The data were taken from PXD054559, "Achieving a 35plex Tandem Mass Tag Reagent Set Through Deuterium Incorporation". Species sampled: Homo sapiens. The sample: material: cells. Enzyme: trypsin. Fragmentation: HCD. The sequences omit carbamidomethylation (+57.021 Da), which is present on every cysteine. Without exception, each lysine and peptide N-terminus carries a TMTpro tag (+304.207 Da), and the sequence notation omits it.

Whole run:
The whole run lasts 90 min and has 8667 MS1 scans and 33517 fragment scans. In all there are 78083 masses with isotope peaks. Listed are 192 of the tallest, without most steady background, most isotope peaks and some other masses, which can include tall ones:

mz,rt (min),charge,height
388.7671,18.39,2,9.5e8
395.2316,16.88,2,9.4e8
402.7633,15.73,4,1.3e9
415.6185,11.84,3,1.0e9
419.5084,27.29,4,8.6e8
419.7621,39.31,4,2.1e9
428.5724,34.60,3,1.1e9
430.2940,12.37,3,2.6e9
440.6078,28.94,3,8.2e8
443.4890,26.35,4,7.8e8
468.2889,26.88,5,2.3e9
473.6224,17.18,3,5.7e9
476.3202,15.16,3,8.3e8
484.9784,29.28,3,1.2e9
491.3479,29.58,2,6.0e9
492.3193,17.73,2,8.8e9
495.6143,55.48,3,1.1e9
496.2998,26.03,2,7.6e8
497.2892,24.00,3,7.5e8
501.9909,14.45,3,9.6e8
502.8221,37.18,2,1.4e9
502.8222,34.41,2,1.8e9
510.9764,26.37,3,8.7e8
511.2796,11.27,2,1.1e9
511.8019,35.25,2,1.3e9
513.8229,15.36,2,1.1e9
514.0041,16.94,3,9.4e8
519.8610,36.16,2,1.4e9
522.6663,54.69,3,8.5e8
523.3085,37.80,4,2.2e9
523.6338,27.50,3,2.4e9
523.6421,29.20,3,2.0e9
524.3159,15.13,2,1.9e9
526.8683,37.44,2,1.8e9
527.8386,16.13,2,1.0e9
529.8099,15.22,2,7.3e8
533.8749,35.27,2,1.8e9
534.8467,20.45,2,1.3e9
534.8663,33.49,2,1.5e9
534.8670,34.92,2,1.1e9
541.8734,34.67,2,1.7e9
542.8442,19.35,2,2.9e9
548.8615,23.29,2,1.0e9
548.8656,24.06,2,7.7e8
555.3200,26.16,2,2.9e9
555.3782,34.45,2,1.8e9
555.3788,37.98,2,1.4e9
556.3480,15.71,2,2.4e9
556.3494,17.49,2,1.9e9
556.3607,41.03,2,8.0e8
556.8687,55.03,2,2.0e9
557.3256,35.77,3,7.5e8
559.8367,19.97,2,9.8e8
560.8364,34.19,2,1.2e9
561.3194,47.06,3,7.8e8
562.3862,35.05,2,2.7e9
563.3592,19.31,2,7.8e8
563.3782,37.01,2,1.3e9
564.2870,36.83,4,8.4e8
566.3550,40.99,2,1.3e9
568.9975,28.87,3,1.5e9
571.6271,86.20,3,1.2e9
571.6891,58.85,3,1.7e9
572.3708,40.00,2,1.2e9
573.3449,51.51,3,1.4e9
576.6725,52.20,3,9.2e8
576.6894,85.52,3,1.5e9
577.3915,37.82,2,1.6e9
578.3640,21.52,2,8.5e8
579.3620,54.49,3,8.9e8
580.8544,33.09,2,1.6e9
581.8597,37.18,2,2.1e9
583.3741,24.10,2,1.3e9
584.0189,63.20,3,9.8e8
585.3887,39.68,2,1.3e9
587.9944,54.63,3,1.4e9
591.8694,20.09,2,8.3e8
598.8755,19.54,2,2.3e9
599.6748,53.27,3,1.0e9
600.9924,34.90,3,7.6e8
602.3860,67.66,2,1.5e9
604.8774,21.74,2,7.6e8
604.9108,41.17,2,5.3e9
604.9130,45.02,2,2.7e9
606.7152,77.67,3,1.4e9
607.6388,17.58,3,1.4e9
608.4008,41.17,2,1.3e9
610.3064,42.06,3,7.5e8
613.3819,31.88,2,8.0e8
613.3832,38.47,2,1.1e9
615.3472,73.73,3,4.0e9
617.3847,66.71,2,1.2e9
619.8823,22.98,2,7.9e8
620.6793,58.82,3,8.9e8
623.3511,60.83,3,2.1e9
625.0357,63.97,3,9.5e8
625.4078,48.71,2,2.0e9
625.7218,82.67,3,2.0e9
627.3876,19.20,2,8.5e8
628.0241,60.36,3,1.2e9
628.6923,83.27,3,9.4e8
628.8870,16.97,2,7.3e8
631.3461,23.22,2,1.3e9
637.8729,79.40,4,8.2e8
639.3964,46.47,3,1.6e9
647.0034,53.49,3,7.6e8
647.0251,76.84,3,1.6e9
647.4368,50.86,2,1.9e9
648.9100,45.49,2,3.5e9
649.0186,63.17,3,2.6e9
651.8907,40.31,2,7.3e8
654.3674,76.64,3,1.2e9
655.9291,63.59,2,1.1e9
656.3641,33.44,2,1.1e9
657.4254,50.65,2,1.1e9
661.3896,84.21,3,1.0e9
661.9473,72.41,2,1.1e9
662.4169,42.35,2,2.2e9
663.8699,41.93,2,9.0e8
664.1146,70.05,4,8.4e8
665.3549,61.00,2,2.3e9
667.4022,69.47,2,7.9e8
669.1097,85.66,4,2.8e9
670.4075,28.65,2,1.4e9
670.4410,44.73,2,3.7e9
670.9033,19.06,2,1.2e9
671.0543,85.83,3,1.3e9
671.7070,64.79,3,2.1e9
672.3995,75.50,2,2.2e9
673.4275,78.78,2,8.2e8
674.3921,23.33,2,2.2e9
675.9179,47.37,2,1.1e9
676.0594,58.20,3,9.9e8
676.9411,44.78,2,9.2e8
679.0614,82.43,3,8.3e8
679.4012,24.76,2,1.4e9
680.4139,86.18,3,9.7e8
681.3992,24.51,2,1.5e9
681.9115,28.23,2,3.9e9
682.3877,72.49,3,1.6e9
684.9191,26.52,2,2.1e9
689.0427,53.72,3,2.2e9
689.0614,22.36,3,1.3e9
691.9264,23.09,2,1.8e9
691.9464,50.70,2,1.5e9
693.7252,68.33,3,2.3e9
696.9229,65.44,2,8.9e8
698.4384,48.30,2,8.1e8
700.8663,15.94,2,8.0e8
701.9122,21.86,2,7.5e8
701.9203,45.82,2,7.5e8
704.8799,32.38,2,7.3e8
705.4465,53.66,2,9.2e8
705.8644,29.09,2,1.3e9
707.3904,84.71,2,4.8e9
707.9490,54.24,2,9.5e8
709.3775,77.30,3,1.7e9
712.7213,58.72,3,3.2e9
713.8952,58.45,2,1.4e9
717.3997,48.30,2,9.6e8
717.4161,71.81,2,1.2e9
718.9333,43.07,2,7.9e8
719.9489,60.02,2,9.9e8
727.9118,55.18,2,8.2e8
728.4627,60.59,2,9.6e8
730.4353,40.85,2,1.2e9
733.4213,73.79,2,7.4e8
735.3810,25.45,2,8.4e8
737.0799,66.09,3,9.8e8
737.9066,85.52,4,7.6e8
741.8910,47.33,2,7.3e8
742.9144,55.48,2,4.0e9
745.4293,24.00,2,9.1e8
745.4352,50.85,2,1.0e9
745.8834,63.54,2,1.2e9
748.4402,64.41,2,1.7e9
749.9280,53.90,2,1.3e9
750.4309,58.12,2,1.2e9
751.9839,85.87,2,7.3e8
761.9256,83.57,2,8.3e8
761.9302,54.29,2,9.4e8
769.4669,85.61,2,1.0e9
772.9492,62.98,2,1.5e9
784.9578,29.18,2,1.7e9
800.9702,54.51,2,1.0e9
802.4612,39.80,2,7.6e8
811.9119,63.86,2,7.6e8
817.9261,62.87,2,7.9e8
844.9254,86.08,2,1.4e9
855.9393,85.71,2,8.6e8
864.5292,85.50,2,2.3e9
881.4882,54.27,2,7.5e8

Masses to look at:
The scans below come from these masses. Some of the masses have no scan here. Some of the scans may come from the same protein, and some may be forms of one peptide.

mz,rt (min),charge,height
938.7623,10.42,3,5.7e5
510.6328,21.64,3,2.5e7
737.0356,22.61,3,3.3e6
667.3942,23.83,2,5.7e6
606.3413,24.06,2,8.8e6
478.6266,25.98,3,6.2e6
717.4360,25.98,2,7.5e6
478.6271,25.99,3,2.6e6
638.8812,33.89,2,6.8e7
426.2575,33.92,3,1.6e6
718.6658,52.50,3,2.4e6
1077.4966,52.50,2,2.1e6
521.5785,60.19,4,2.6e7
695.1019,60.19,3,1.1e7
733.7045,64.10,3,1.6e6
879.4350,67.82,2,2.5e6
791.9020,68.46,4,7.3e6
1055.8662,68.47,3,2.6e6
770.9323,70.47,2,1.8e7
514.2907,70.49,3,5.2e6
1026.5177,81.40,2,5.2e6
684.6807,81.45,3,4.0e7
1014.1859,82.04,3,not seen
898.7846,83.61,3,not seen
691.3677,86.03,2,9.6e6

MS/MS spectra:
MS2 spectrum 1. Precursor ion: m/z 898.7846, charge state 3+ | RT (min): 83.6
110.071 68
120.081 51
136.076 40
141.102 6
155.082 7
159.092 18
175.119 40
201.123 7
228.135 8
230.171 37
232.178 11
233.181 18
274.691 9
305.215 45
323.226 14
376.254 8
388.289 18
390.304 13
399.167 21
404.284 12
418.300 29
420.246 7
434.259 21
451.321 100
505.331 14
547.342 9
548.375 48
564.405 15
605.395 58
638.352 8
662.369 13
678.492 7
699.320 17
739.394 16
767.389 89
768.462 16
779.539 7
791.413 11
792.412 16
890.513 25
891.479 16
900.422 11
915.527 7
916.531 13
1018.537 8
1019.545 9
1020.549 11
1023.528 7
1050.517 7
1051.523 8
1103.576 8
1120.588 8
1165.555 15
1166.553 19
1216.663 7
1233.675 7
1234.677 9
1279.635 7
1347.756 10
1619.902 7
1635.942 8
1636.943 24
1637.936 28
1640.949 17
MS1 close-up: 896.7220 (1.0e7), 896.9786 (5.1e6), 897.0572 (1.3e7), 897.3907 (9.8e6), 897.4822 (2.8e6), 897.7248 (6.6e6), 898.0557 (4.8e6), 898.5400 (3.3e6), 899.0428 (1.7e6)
Fragment matches: 120.081 = Imm-F, 136.076 = Imm-Y, 159.092 = Imm-W, 274.691 = y2²⁺, 305.215 = tag ion, 399.167 = PWD internal, 434.259 = b1, 451.321 = y1, 548.375 = y2, 605.395 = y3, 638.352 = b3, 739.394 = a4, 767.389 = b4, 768.462 = y4, 915.527 = y5, 1050.517 = b6, 1051.523 = b6 13C, 1165.555 = b7, 1166.553 = b7 13C
Best match: EFGEPWDLNSGDGAFYGPK - confident, 99%
Source protein: Threonine--tRNA ligase, mitochondrial (TARS2, Q9BW92)

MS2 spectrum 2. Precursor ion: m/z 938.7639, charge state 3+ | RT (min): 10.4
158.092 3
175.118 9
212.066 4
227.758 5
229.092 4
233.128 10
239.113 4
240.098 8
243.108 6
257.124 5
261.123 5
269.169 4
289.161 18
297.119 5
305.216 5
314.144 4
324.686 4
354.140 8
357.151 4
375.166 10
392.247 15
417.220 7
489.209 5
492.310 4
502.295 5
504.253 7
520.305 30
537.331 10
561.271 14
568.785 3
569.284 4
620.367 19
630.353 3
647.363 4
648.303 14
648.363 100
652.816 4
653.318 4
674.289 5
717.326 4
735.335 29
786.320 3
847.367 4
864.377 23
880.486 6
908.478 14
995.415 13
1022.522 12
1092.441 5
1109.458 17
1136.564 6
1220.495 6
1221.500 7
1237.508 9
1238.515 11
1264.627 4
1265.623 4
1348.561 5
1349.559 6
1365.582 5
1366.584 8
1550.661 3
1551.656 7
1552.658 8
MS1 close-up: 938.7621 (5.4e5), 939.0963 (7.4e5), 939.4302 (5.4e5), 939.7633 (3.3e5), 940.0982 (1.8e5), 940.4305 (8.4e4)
Fragment matches: 158.092 = y1-NH3, 175.118 = y1, 229.092 = NN internal, 233.128 = PY-CO internal, 243.108 = NQ internal, 257.124 = QQ internal, 261.123 = PY internal, 289.161 = y3, 305.216 = tag ion, 314.144 = QGQ internal, 357.151 = NNQ internal, 375.166 = PYN internal, 392.247 = b1, 417.220 = y4, 489.209 = y10-H2O²⁺, 492.310 = a2, 502.295 = b2-H2O, 504.253 = y5, 520.305 = b2, 561.271 = y6, 620.367 = a3, 630.353 = b3-H2O, 648.303 = y7, 648.363 = b3, 674.289 = y13-H2O²⁺, 717.326 = y8-H2O, 735.335 = y8, 864.377 = y9, 880.486 = a5, 908.478 = b5, 995.415 = y10, 1022.522 = b6, 1092.441 = y11-NH3, 1109.458 = y11, 1136.564 = b7, 1220.495 = y12-NH3, 1221.500 = y12-NH3 13C, 1237.508 = y12, 1238.515 = y12 13C, 1264.627 = b8, 1265.623 = b8 13C, 1348.561 = y13-NH3, 1349.559 = y13-NH3 13C, 1365.582 = y13, 1550.661 = y15
Best match: SQQPYNNQGQQQNMESSGSQGGR - confident, 99%
Source protein: TATA-binding protein-associated factor 2N (TAF15, Q92804)

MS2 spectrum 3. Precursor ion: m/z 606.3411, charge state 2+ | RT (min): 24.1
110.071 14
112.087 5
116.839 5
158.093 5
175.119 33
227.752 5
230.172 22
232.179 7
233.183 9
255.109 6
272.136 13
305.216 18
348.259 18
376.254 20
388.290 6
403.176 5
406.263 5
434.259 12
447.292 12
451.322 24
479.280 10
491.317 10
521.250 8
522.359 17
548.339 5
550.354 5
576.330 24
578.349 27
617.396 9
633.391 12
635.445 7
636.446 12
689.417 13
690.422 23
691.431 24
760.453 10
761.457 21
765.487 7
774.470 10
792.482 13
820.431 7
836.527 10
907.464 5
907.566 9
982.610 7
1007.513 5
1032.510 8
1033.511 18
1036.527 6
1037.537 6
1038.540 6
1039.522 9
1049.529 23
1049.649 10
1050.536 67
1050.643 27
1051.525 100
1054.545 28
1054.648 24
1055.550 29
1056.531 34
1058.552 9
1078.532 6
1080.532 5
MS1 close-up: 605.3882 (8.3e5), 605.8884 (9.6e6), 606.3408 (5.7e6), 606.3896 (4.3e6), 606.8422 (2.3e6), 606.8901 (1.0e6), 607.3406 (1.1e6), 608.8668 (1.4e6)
Fragment matches: 112.087 = Imm-R-NH3, 158.093 = y1-NH3, 175.119 = y1, 272.136 = y2-NH3, 305.216 = tag ion, 403.176 = y3-NH3, 479.280 = b2, 521.250 = y4, 550.354 = a3, 578.349 = b3, 691.431 = b4, 774.470 = b5-H2O, 792.482 = b5, 820.431 = y7
Best match: SSVLTMNR - confident, 99%
Source protein: Origin recognition complex subunit 1 (ORC1, Q13415)

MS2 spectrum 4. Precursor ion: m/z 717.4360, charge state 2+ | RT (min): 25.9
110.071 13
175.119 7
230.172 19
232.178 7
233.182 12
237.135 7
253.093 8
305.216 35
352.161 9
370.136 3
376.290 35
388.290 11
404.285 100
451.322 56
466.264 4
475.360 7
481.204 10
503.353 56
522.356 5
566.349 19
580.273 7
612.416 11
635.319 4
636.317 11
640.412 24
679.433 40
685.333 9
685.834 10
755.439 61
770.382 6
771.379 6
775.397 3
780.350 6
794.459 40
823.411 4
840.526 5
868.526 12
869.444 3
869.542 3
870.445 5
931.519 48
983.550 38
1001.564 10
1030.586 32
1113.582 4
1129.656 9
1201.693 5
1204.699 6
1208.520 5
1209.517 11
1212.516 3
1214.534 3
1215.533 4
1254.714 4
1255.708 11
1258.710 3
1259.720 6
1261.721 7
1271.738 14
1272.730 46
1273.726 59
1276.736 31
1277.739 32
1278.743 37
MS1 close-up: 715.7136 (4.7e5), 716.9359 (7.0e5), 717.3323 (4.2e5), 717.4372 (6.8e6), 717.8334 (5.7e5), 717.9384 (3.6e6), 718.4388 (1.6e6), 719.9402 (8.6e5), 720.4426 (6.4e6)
Fragment matches: 110.071 = Imm-H, 237.135 = VH internal, 253.093 = HD internal, 305.216 = tag ion, 352.161 = VHD internal, 376.290 = a1, 404.285 = b1, 451.322 = y1, 466.264 = y5²⁺, 475.360 = a2, 481.204 = HDLD internal, 503.353 = b2, 566.349 = y2, 612.416 = a3, 640.412 = b3, 679.433 = y3, 755.439 = b4, 794.459 = y4, 840.526 = a5, 868.526 = b5, 931.519 = y5, 983.550 = b6, 1030.586 = y6
Best match: VVHDLDK - confident, 99%
Source protein: Mitochondrial inner membrane protein OXA1L (OXA1L, Q15070)

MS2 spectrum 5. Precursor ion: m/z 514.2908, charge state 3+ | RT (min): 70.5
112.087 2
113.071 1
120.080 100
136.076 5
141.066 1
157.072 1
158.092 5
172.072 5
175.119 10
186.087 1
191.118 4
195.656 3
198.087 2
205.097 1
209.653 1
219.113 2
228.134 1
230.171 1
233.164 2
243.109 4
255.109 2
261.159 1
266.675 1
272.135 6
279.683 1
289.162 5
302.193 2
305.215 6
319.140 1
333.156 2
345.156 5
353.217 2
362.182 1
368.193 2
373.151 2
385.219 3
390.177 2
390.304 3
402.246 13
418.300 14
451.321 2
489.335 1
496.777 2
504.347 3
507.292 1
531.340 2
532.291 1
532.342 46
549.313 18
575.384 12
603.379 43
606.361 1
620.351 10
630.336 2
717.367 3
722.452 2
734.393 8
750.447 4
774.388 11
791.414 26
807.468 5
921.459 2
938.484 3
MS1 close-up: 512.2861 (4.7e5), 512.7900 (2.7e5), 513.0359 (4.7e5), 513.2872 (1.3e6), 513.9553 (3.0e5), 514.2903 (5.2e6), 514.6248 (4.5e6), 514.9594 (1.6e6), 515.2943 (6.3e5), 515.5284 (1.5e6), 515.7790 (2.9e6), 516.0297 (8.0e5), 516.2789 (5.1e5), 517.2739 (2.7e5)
Fragment matches: 112.087 = Imm-R-NH3, 120.080 = Imm-F, 158.092 = y1-NH3, 172.072 = GN internal, 175.119 = y1, 186.087 = NA internal, 191.118 = AF-CO internal, 205.097 = FG internal, 219.113 = AF internal, 228.134 = LN internal, 233.164 = FL-CO internal, 243.109 = GNA internal, 261.159 = FL internal, 272.135 = y2-NH3, 289.162 = y2, 305.215 = tag ion, 319.140 = FGN internal, 333.156 = NAF internal, 385.219 = y3-NH3, 390.177 = NAFG internal, 390.304 = a1, 402.246 = y3, 418.300 = b1, 504.347 = a2, 532.291 = y4-NH3, 532.342 = b2, 549.313 = y4, 575.384 = a3, 603.379 = b3, 620.351 = y5, 717.367 = y6-NH3, 722.452 = a4, 734.393 = y6, 750.447 = b4, 774.388 = y7-NH3, 791.414 = y7, 807.468 = b5, 921.459 = y8-NH3, 938.484 = y8
Best match: LNAFGNAFLNR - confident, 99%
Source protein: EH domain-containing protein 1 (EHD1, Q9H4M9) (or a close relative)

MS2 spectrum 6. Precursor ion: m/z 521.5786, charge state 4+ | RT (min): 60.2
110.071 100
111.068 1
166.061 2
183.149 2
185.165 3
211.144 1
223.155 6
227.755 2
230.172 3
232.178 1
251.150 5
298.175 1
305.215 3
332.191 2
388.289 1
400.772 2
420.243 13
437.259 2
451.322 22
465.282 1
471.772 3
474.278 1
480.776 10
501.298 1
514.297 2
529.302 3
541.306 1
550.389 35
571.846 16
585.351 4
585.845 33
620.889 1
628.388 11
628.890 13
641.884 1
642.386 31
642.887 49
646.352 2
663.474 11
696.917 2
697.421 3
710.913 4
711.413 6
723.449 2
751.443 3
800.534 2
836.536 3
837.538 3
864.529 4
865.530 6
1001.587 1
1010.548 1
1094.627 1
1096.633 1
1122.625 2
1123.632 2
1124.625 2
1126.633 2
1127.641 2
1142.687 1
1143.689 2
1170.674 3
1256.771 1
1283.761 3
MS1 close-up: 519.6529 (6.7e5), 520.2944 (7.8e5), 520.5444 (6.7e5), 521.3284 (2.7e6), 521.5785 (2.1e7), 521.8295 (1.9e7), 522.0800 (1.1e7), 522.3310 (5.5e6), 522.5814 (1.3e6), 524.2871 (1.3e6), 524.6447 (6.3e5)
Fragment matches: 110.071 = Imm-H, 183.149 = PL-CO internal, 211.144 = PL internal, 223.155 = LH-CO internal, 251.150 = LH internal, 298.175 = PLS internal, 305.215 = y5³⁺, 332.191 = b3²⁺, 400.772 = y4²⁺, 420.243 = b1, 437.259 = b5²⁺, 451.322 = y1, 471.772 = b6-H2O²⁺, 474.278 = b10³⁺, 480.776 = b6²⁺, 529.302 = b7²⁺, 550.389 = y2, 585.845 = b8²⁺, 642.386 = b9²⁺, 642.887 = b9²⁺ 13C, 646.352 = b3-NH3, 663.474 = y3, 710.913 = b10²⁺, 711.413 = b10²⁺ 13C, 800.534 = y4, 1142.687 = a8, 1143.689 = a8 13C, 1170.674 = b8, 1283.761 = b9
Best match: DSRPLSPILHIVK - confident, 99%
Source protein: Protein transport protein Sec24B (SEC24B, O95487)

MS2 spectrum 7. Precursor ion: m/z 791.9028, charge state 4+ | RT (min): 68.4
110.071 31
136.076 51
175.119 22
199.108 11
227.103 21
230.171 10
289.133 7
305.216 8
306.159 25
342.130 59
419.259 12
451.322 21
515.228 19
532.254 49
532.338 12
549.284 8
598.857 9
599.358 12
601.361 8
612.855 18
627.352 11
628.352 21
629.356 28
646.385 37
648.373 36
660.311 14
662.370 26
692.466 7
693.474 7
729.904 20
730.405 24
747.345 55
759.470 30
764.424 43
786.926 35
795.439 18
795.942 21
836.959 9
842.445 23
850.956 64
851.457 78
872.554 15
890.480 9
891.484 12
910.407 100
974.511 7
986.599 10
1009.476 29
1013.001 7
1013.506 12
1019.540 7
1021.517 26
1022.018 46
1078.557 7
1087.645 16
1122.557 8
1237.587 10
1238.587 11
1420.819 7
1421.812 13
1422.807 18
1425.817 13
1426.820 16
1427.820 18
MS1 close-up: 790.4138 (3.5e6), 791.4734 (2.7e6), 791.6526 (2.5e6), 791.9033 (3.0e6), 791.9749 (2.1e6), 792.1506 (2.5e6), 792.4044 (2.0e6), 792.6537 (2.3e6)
Fragment matches: 110.071 = Imm-H, 136.076 = Imm-Y, 175.119 = y1, 199.108 = PE-CO internal, 227.103 = PE internal, 289.133 = y2-NH3, 305.216 = tag ion, 306.159 = y2, 342.130 = PED internal, 419.259 = b1, 515.228 = y4-NH3, 532.254 = y4, 532.338 = b2, 612.855 = b8²⁺, 629.356 = b3-NH3, 646.385 = b3, 648.373 = b9²⁺, 660.311 = y5, 729.904 = b10²⁺, 730.405 = b10²⁺ 13C, 747.345 = y6, 759.470 = b4, 786.926 = b11²⁺, 842.445 = b12-NH3²⁺, 850.956 = b12²⁺, 851.457 = b12²⁺ 13C, 872.554 = b5, 890.480 = b13-H2O²⁺, 910.407 = y7, 986.599 = b6, 1009.476 = y8, 1013.001 = b15-NH3²⁺, 1013.506 = b15-NH3²⁺ 13C, 1021.517 = b15²⁺, 1022.018 = b15²⁺ 13C, 1087.645 = b7, 1122.557 = y9, 1237.587 = y10, 1238.587 = y10 13C
Best match: NLNIINTHAYNQPEDLVYSQPEMR selected as M+1 - confident, 99%
Source protein: Tyrosine-protein phosphatase non-receptor type 14 (PTPN14, Q15678)

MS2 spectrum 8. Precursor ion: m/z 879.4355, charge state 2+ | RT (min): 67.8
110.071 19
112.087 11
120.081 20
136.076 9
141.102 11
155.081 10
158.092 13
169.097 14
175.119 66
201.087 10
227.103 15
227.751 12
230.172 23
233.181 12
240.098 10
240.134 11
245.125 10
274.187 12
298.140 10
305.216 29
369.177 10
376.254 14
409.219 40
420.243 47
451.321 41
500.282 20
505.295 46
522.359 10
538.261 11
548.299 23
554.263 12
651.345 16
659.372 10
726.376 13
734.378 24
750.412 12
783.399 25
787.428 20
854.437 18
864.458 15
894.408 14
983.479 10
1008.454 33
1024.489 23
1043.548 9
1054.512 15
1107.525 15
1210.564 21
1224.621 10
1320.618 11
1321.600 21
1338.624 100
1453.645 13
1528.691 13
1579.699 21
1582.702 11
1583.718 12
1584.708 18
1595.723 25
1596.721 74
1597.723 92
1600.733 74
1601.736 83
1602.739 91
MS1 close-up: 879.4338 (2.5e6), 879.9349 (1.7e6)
Fragment matches: 112.087 = Imm-R-NH3, 120.081 = Imm-F, 158.092 = y1-NH3, 175.119 = y1, 245.125 = y2-NH3, 305.216 = tag ion, 409.219 = y3, 420.243 = b1, 538.261 = y4, 548.299 = b2, 651.345 = y5, 734.378 = b3, 750.412 = y6, 864.458 = y7, 894.408 = b4, 1008.454 = b5, 1024.489 = y8, 1107.525 = b6, 1210.564 = y9, 1320.618 = y10-H2O, 1321.600 = y10-NH3, 1338.624 = y10
Best match: DQWCNVLEFSR - confident, 99%
Source protein: DCN1-like protein 4 (DCUN1D4, Q92564)

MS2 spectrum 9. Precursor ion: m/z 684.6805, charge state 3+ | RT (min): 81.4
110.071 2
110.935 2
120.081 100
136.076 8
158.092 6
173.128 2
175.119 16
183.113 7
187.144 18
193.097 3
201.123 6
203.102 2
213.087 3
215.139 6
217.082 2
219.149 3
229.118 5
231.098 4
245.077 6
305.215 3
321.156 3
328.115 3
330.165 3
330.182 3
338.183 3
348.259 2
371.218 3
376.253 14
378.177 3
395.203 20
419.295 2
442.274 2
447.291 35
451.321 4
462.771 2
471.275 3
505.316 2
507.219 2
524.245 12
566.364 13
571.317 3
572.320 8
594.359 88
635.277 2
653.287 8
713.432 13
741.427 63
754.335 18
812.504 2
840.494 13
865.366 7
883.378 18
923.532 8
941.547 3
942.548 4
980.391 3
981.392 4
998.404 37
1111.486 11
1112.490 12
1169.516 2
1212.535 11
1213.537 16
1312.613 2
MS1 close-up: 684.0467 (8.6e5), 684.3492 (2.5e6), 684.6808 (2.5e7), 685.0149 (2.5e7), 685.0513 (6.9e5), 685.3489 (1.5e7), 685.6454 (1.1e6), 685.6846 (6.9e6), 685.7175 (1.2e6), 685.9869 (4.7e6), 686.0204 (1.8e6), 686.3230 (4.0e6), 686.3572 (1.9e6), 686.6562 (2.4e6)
Fragment matches: 120.081 = Imm-F, 136.076 = Imm-Y, 158.092 = y1-NH3, 173.128 = VT-CO internal, 175.119 = y1, 183.113 = VT-H2O internal, 187.144 = TL-CO internal, 201.123 = VT internal, 203.102 = ET-CO internal, 213.087 = ET-H2O internal, 215.139 = TL internal, 217.082 = DE-CO internal, 229.118 = LD internal, 231.098 = ET internal, 245.077 = DE internal, 305.215 = tag ion, 321.156 = y2-NH3, 330.165 = TLD internal, 338.183 = y2, 348.259 = a1, 376.253 = b1, 378.177 = y3-NH3, 395.203 = y3, 419.295 = a2, 447.291 = b2, 507.219 = y4-NH3, 524.245 = y4, 566.364 = a3, 594.359 = b3, 635.277 = y5-H2O, 653.287 = y5, 713.432 = a4, 741.427 = b4, 754.335 = y6, 812.504 = a5, 840.494 = b5, 865.366 = y7-H2O, 883.378 = y7, 923.532 = b6-H2O, 941.547 = b6, 980.391 = y8-H2O, 998.404 = y8, 1111.486 = y9, 1112.490 = y9 13C, 1212.535 = y10
Best match: AAFFVTLDETEEGYR - confident, 99%
Source protein: Carnitine O-palmitoyltransferase 1, liver isoform (CPT1A, P50416)

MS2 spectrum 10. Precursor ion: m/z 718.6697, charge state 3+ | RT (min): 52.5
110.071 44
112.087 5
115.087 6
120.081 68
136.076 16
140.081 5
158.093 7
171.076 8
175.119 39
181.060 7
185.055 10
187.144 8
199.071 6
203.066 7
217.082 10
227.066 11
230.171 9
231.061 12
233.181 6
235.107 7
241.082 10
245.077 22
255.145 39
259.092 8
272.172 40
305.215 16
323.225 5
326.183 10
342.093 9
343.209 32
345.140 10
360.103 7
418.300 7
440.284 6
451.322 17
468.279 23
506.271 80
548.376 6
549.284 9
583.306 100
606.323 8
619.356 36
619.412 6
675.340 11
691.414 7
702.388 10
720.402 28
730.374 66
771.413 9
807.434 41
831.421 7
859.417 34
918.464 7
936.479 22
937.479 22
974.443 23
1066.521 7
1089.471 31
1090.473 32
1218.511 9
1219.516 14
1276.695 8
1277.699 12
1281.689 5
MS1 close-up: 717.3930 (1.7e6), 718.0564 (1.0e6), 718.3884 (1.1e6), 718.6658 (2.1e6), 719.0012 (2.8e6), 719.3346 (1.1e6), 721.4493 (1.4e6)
Fragment matches: 112.087 = Imm-R-NH3, 120.081 = Imm-F, 136.076 = Imm-Y, 158.093 = y1-NH3, 175.119 = y1, 199.071 = ES-H2O internal, 203.066 = DD-CO internal, 217.082 = ES internal, 227.066 = ED-H2O internal, 231.061 = DD internal, 235.107 = YA internal, 241.082 = EE-H2O internal, 245.077 = ED internal, 255.145 = y2-NH3, 259.092 = EE internal, 272.172 = y2, 305.215 = tag ion, 326.183 = y3-NH3, 342.093 = EDD-H2O internal, 343.209 = y3, 360.103 = EDD internal, 440.284 = a1, 468.279 = b1, 506.271 = y4, 583.306 = b2, 619.356 = y5, 720.402 = y6, 730.374 = b3, 807.434 = y7, 831.421 = a4, 859.417 = b4, 918.464 = y8-H2O, 936.479 = y8, 937.479 = y8 13C, 974.443 = b5, 1089.471 = b6, 1090.473 = b6 13C, 1218.511 = b7
Best match: YDFEDDEESTIYAPR - confident, 99%
Source protein: F-box only protein 38 (FBXO38, Q6PIJ6)

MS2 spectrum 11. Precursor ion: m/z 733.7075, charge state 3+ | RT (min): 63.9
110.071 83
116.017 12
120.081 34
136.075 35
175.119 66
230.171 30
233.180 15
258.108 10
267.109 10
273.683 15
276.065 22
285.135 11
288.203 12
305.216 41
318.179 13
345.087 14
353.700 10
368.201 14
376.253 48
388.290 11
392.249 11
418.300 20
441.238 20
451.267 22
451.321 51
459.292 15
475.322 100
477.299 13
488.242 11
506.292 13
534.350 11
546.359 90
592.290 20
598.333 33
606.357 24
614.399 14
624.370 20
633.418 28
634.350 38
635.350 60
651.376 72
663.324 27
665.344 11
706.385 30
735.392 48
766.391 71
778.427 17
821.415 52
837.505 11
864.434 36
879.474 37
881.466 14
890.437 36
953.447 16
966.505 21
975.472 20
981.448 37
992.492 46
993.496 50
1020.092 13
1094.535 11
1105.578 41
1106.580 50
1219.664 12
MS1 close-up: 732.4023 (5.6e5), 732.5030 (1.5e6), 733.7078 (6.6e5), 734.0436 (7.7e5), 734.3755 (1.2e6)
Fragment matches: 110.071 = Imm-H, 120.081 = Imm-F, 136.075 = Imm-Y, 175.119 = y1, 258.108 = QE internal, 267.109 = EH internal, 276.065 = CD internal, 285.135 = HF internal, 288.203 = y2, 305.216 = tag ion, 368.201 = y5²⁺, 376.253 = b1, 451.267 = y3, 475.322 = b2, 488.242 = y7-NH3²⁺, 546.359 = b3, 598.333 = y4, 706.385 = b4, 735.392 = y5, 821.415 = b5, 864.434 = y6, 953.447 = a6, 975.472 = y7-NH3, 981.448 = b6, 992.492 = y7, 993.496 = y7 13C, 1094.535 = b7, 1105.578 = y8, 1106.580 = y8 13C
Best match: AVACDCLLQEHFYLR - confident, 99%
Source protein: Large ribosomal subunit protein mL65 (MRPS30, Q9NP92)

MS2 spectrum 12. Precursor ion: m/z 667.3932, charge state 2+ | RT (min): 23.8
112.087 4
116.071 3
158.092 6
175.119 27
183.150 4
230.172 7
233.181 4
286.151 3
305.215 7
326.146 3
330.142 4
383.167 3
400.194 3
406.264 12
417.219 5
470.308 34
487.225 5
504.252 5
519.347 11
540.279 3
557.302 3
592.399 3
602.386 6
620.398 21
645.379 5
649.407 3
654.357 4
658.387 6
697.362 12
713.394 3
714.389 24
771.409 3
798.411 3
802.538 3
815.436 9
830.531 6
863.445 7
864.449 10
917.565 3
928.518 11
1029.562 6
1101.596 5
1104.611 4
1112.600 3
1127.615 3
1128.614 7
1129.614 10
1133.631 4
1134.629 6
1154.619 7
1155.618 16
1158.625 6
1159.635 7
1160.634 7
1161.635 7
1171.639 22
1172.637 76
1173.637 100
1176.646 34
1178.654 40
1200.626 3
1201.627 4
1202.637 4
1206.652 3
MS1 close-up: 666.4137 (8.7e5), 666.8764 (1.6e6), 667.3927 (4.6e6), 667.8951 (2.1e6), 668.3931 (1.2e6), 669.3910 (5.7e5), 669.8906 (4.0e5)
Fragment matches: 112.087 = Imm-R-NH3, 158.092 = y1-NH3, 175.119 = y1, 286.151 = y2-NH3, 305.215 = tag ion, 330.142 = SGGQ internal, 400.194 = y4-NH3, 406.264 = b1, 417.219 = y4, 487.225 = y5-NH3, 504.252 = y5, 519.347 = b2, 540.279 = PISGGQ internal, 592.399 = a3, 602.386 = b3-H2O, 620.398 = b3, 658.387 = prec-H2O²⁺, 697.362 = y7-NH3, 714.389 = y7, 798.411 = y8-NH3, 802.538 = a5, 815.436 = y8, 830.531 = b5, 917.565 = b6, 928.518 = y9
Best match: TLTPISGGQR - confident, 99%
Source protein: Origin recognition complex subunit 1 (ORC1, Q13415)
Probably mixed in: SLDQDPVVR (2+), giving 470.308 = y4, 713.394 = y6, 863.445 = b5, 1158.625 = b8

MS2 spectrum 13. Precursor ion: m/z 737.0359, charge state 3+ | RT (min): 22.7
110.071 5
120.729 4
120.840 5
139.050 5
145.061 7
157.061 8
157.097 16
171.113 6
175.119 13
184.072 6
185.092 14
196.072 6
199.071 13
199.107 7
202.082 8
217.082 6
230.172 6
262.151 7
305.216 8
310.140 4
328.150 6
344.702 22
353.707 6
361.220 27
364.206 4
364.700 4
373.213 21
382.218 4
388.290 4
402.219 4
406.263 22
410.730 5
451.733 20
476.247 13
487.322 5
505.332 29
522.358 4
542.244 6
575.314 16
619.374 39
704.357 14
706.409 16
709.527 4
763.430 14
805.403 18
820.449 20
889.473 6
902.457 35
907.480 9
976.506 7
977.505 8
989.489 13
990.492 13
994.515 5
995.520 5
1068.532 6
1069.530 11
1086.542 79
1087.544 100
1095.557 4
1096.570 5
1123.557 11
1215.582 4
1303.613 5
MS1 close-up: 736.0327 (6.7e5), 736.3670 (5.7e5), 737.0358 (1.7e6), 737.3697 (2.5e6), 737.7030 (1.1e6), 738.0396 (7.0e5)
Fragment matches: 145.061 = SG internal, 157.097 = PS-CO internal, 171.113 = PT-CO internal, 175.119 = y1, 184.072 = NS-H2O internal, 185.092 = PS internal, 199.071 = SE-H2O internal, 199.107 = PT internal, 202.082 = NS internal, 217.082 = SE internal, 262.151 = y2, 305.216 = tag ion, 310.140 = PTE-H2O internal, 328.150 = PTE internal, 361.220 = y3, 406.263 = b1, 451.733 = y8²⁺, 476.247 = y4, 487.322 = b2-H2O, 505.332 = b2, 542.244 = PTEVD internal, 575.314 = y5, 619.374 = b3, 704.357 = y6, 706.409 = b4, 763.430 = b5, 805.403 = y7, 820.449 = b6, 889.473 = b7-H2O, 902.457 = y8, 907.480 = b7, 976.506 = b8-H2O, 989.489 = y9, 990.492 = y9 13C, 994.515 = b8, 995.520 = b8 13C, 1068.532 = y10-H2O, 1086.542 = y10, 1087.544 = y10 13C, 1095.557 = a9, 1096.570 = a9 13C, 1123.557 = b9, 1215.582 = y11
Best match: TVNSGGSSEPSPTEVDVSR - confident, 99%
Source protein: F-box only protein 38 (FBXO38, Q6PIJ6)

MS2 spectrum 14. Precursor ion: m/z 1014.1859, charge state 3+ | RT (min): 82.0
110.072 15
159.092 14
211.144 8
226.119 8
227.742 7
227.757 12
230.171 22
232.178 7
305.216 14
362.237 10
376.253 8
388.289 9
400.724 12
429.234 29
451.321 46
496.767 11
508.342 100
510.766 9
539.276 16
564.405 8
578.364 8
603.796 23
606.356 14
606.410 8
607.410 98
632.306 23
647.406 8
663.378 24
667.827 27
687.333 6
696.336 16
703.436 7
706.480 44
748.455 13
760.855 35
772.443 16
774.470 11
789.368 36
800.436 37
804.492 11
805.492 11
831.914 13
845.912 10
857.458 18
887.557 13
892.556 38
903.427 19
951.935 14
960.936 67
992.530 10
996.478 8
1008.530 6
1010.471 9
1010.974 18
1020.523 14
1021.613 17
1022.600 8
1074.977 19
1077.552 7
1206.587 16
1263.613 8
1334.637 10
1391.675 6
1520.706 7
Fragment matches: 110.072 = Imm-H, 159.092 = Imm-W, 305.216 = tag ion, 362.237 = b1, 400.724 = b5²⁺, 429.234 = b6²⁺, 451.321 = y1, 508.342 = y2, 510.766 = b7²⁺, 539.276 = b8²⁺, 578.364 = a3, 603.796 = b9²⁺, 606.356 = b3, 607.410 = y3, 632.306 = b10²⁺, 663.378 = b4, 667.827 = b11²⁺, 687.333 = b12-H2O²⁺, 696.336 = b12²⁺, 706.480 = y4, 760.855 = b13²⁺, 772.443 = a5, 789.368 = b14²⁺, 800.436 = b5, 845.912 = b15²⁺, 857.458 = b6, 892.556 = y5, 903.427 = b16²⁺, 951.935 = b17-H2O²⁺, 960.936 = b17²⁺, 992.530 = a7, 1010.471 = b18²⁺, 1010.974 = b18²⁺ 13C, 1020.523 = b7, 1021.613 = y6, 1077.552 = b8, 1206.587 = b9, 1263.613 = b10, 1334.637 = b11, 1391.675 = b12, 1520.706 = b13
Best match: GPFGHGYGEGAGEGIDDVEWVVGK - confident, 99%
Source protein: EH domain-containing protein 1 (EHD1, Q9H4M9)

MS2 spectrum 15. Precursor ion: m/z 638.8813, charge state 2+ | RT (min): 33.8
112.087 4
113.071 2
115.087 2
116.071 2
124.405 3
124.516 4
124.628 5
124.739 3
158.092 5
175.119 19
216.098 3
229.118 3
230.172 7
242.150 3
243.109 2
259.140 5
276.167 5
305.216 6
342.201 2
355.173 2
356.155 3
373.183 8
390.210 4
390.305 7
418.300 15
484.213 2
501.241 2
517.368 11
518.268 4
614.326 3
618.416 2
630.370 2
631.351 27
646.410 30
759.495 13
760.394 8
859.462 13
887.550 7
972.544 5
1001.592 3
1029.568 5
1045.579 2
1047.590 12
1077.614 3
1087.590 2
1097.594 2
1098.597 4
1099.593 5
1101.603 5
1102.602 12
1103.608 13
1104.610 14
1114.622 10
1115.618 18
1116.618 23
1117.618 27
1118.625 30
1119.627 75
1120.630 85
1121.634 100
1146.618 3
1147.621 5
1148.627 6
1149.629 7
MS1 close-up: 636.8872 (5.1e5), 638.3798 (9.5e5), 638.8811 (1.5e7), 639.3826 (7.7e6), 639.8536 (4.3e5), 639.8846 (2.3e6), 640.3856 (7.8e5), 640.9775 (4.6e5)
Fragment matches: 112.087 = Imm-R-NH3, 158.092 = y1-NH3, 175.119 = y1, 259.140 = y2-NH3, 276.167 = y2, 305.216 = tag ion, 342.201 = VEL internal, 373.183 = y3-NH3, 390.210 = y3, 390.305 = a1, 418.300 = b1, 501.241 = y4-NH3, 517.368 = b2, 518.268 = y4, 614.326 = y5-NH3, 618.416 = a3, 630.370 = prec-NH3²⁺, 631.351 = y5, 646.410 = b3, 759.495 = b4, 760.394 = y6, 859.462 = y7, 887.550 = b5, 1001.592 = b6
Best match: LVELQNTR - confident, 99%
Source protein: Threonine--tRNA ligase, mitochondrial (TARS2, Q9BW92)

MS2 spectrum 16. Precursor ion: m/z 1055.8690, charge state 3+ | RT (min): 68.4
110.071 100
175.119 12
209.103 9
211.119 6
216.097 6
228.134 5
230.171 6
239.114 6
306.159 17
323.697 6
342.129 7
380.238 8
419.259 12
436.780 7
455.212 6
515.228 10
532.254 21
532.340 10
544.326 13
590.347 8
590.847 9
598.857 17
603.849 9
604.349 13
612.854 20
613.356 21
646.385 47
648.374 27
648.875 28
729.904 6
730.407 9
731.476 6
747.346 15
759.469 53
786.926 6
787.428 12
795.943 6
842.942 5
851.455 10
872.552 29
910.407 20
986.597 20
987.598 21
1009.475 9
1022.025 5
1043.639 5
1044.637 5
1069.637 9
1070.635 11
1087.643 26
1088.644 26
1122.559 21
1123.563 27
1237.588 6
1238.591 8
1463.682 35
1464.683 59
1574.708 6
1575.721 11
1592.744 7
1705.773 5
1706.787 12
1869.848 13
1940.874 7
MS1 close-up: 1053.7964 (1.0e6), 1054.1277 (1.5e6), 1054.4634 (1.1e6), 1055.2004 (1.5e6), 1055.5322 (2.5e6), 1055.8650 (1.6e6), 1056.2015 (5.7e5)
Fragment matches: 110.071 = Imm-H, 175.119 = y1, 209.103 = HA internal, 211.119 = TH-CO internal, 216.097 = NT internal, 228.134 = LN internal, 239.114 = TH internal, 306.159 = y2, 342.129 = PED internal, 419.259 = b1, 455.212 = PEDL internal, 515.228 = y4-NH3, 532.254 = y4, 532.340 = b2, 603.849 = b8-H2O²⁺, 604.349 = b8-H2O²⁺ 13C, 612.854 = b8²⁺, 613.356 = b8²⁺ 13C, 646.385 = b3, 648.374 = b9²⁺, 648.875 = b9²⁺ 13C, 729.904 = b10²⁺, 730.407 = b10²⁺ 13C, 731.476 = a4, 747.346 = y6, 759.469 = b4, 786.926 = b11²⁺, 787.428 = b11²⁺ 13C, 842.942 = b12-NH3²⁺, 851.455 = b12²⁺, 872.552 = b5, 910.407 = y7, 986.597 = b6, 987.598 = b6 13C, 1009.475 = y8, 1069.637 = b7-H2O, 1070.635 = b7-H2O 13C, 1087.643 = b7, 1088.644 = b7 13C, 1122.559 = y9, 1123.563 = y9 13C, 1237.588 = y10, 1238.591 = y10 13C, 1463.682 = y12, 1464.683 = y12 13C, 1574.708 = y13-H2O, 1575.721 = y13-H2O 13C, 1869.848 = y15, 1940.874 = y16
Best match: NLNIINTHAYNQ(deam)PEDLVYSQPEMR selected as M+1 - possible, 50%; else NLNIINTHAYN(deam)QPEDLVYSQPEMR selected as M+1 - unlikely, 30%; else NLNIINTHAYNQPEDLVYSQPEMR selected as M+2 - unlikely, 10%
Either deamidation, or the instrument picked a heavier isotope.
Source protein: Tyrosine-protein phosphatase non-receptor type 14 (PTPN14, Q15678)

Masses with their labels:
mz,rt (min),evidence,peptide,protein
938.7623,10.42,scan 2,SQQPYNNQGQQQNMESSGSQGGR,TAF15
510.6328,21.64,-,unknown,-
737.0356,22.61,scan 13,TVNSGGSSEPSPTEVDVSR,FBXO38
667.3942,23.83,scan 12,TLTPISGGQR,ORC1
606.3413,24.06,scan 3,SSVLTMNR,ORC1
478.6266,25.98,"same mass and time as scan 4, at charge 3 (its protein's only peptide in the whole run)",VVHDLDK,OXA1L (rests on one peptide)
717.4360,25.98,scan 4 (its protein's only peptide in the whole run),VVHDLDK,OXA1L (rests on one peptide)
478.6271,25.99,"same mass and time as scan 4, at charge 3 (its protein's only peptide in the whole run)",VVHDLDK,OXA1L (rests on one peptide)
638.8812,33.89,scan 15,LVELQNTR,TARS2
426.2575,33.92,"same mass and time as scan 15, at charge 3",LVELQNTR,TARS2
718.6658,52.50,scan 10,YDFEDDEESTIYAPR,FBXO38
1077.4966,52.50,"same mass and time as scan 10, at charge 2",YDFEDDEESTIYAPR,FBXO38
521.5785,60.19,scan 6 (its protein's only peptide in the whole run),DSRPLSPILHIVK,SEC24B (rests on one peptide)
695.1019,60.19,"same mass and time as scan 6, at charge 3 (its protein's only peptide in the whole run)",DSRPLSPILHIVK,SEC24B (rests on one peptide)
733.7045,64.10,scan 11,AVACDCLLQEHFYLR,MRPS30
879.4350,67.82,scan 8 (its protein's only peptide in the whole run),DQWCNVLEFSR,DCUN1D4 (rests on one peptide)
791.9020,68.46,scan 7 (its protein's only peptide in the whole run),NLNIINTHAYNQPEDLVYSQPEMR selected as M+1,PTPN14 (rests on one peptide)
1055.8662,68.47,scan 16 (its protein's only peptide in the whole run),NLNIINTHAYNQ(deam)PEDLVYSQPEMR selected as M+1 (uncertain),PTPN14 (rests on one peptide)
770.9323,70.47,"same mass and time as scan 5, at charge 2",LNAFGNAFLNR,EHD1 (or a close relative)
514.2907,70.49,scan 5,LNAFGNAFLNR,EHD1 (or a close relative)
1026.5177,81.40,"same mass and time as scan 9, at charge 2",AAFFVTLDETEEGYR,CPT1A
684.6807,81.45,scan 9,AAFFVTLDETEEGYR,CPT1A
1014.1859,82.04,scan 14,GPFGHGYGEGAGEGIDDVEWVVGK,EHD1
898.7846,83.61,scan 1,EFGEPWDLNSGDGAFYGPK,TARS2
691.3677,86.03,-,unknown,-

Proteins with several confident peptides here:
- Scans 1 and 15: 2 peptides of Threonine--tRNA ligase, mitochondrial (TARS2, Q9BW92). These scans cover residues 521-539 and 703-710 of its 718 residues.
- Scans 3 and 12: 2 peptides of Origin recognition complex subunit 1 (ORC1, Q13415). These scans cover residues 335-344 and 383-390 of its 861 residues.
- Scans 5 and 14: 2 peptides of EH domain-containing protein 1 (EHD1, Q9H4M9). These scans cover residues 125-135 and 420-443 of its 534 residues. 1 of the peptides could also come from a close relative.
- Scans 10 and 13: 2 peptides of F-box only protein 38 (FBXO38, Q6PIJ6). These scans cover residues 730-748 and 1122-1136 of its 1188 residues.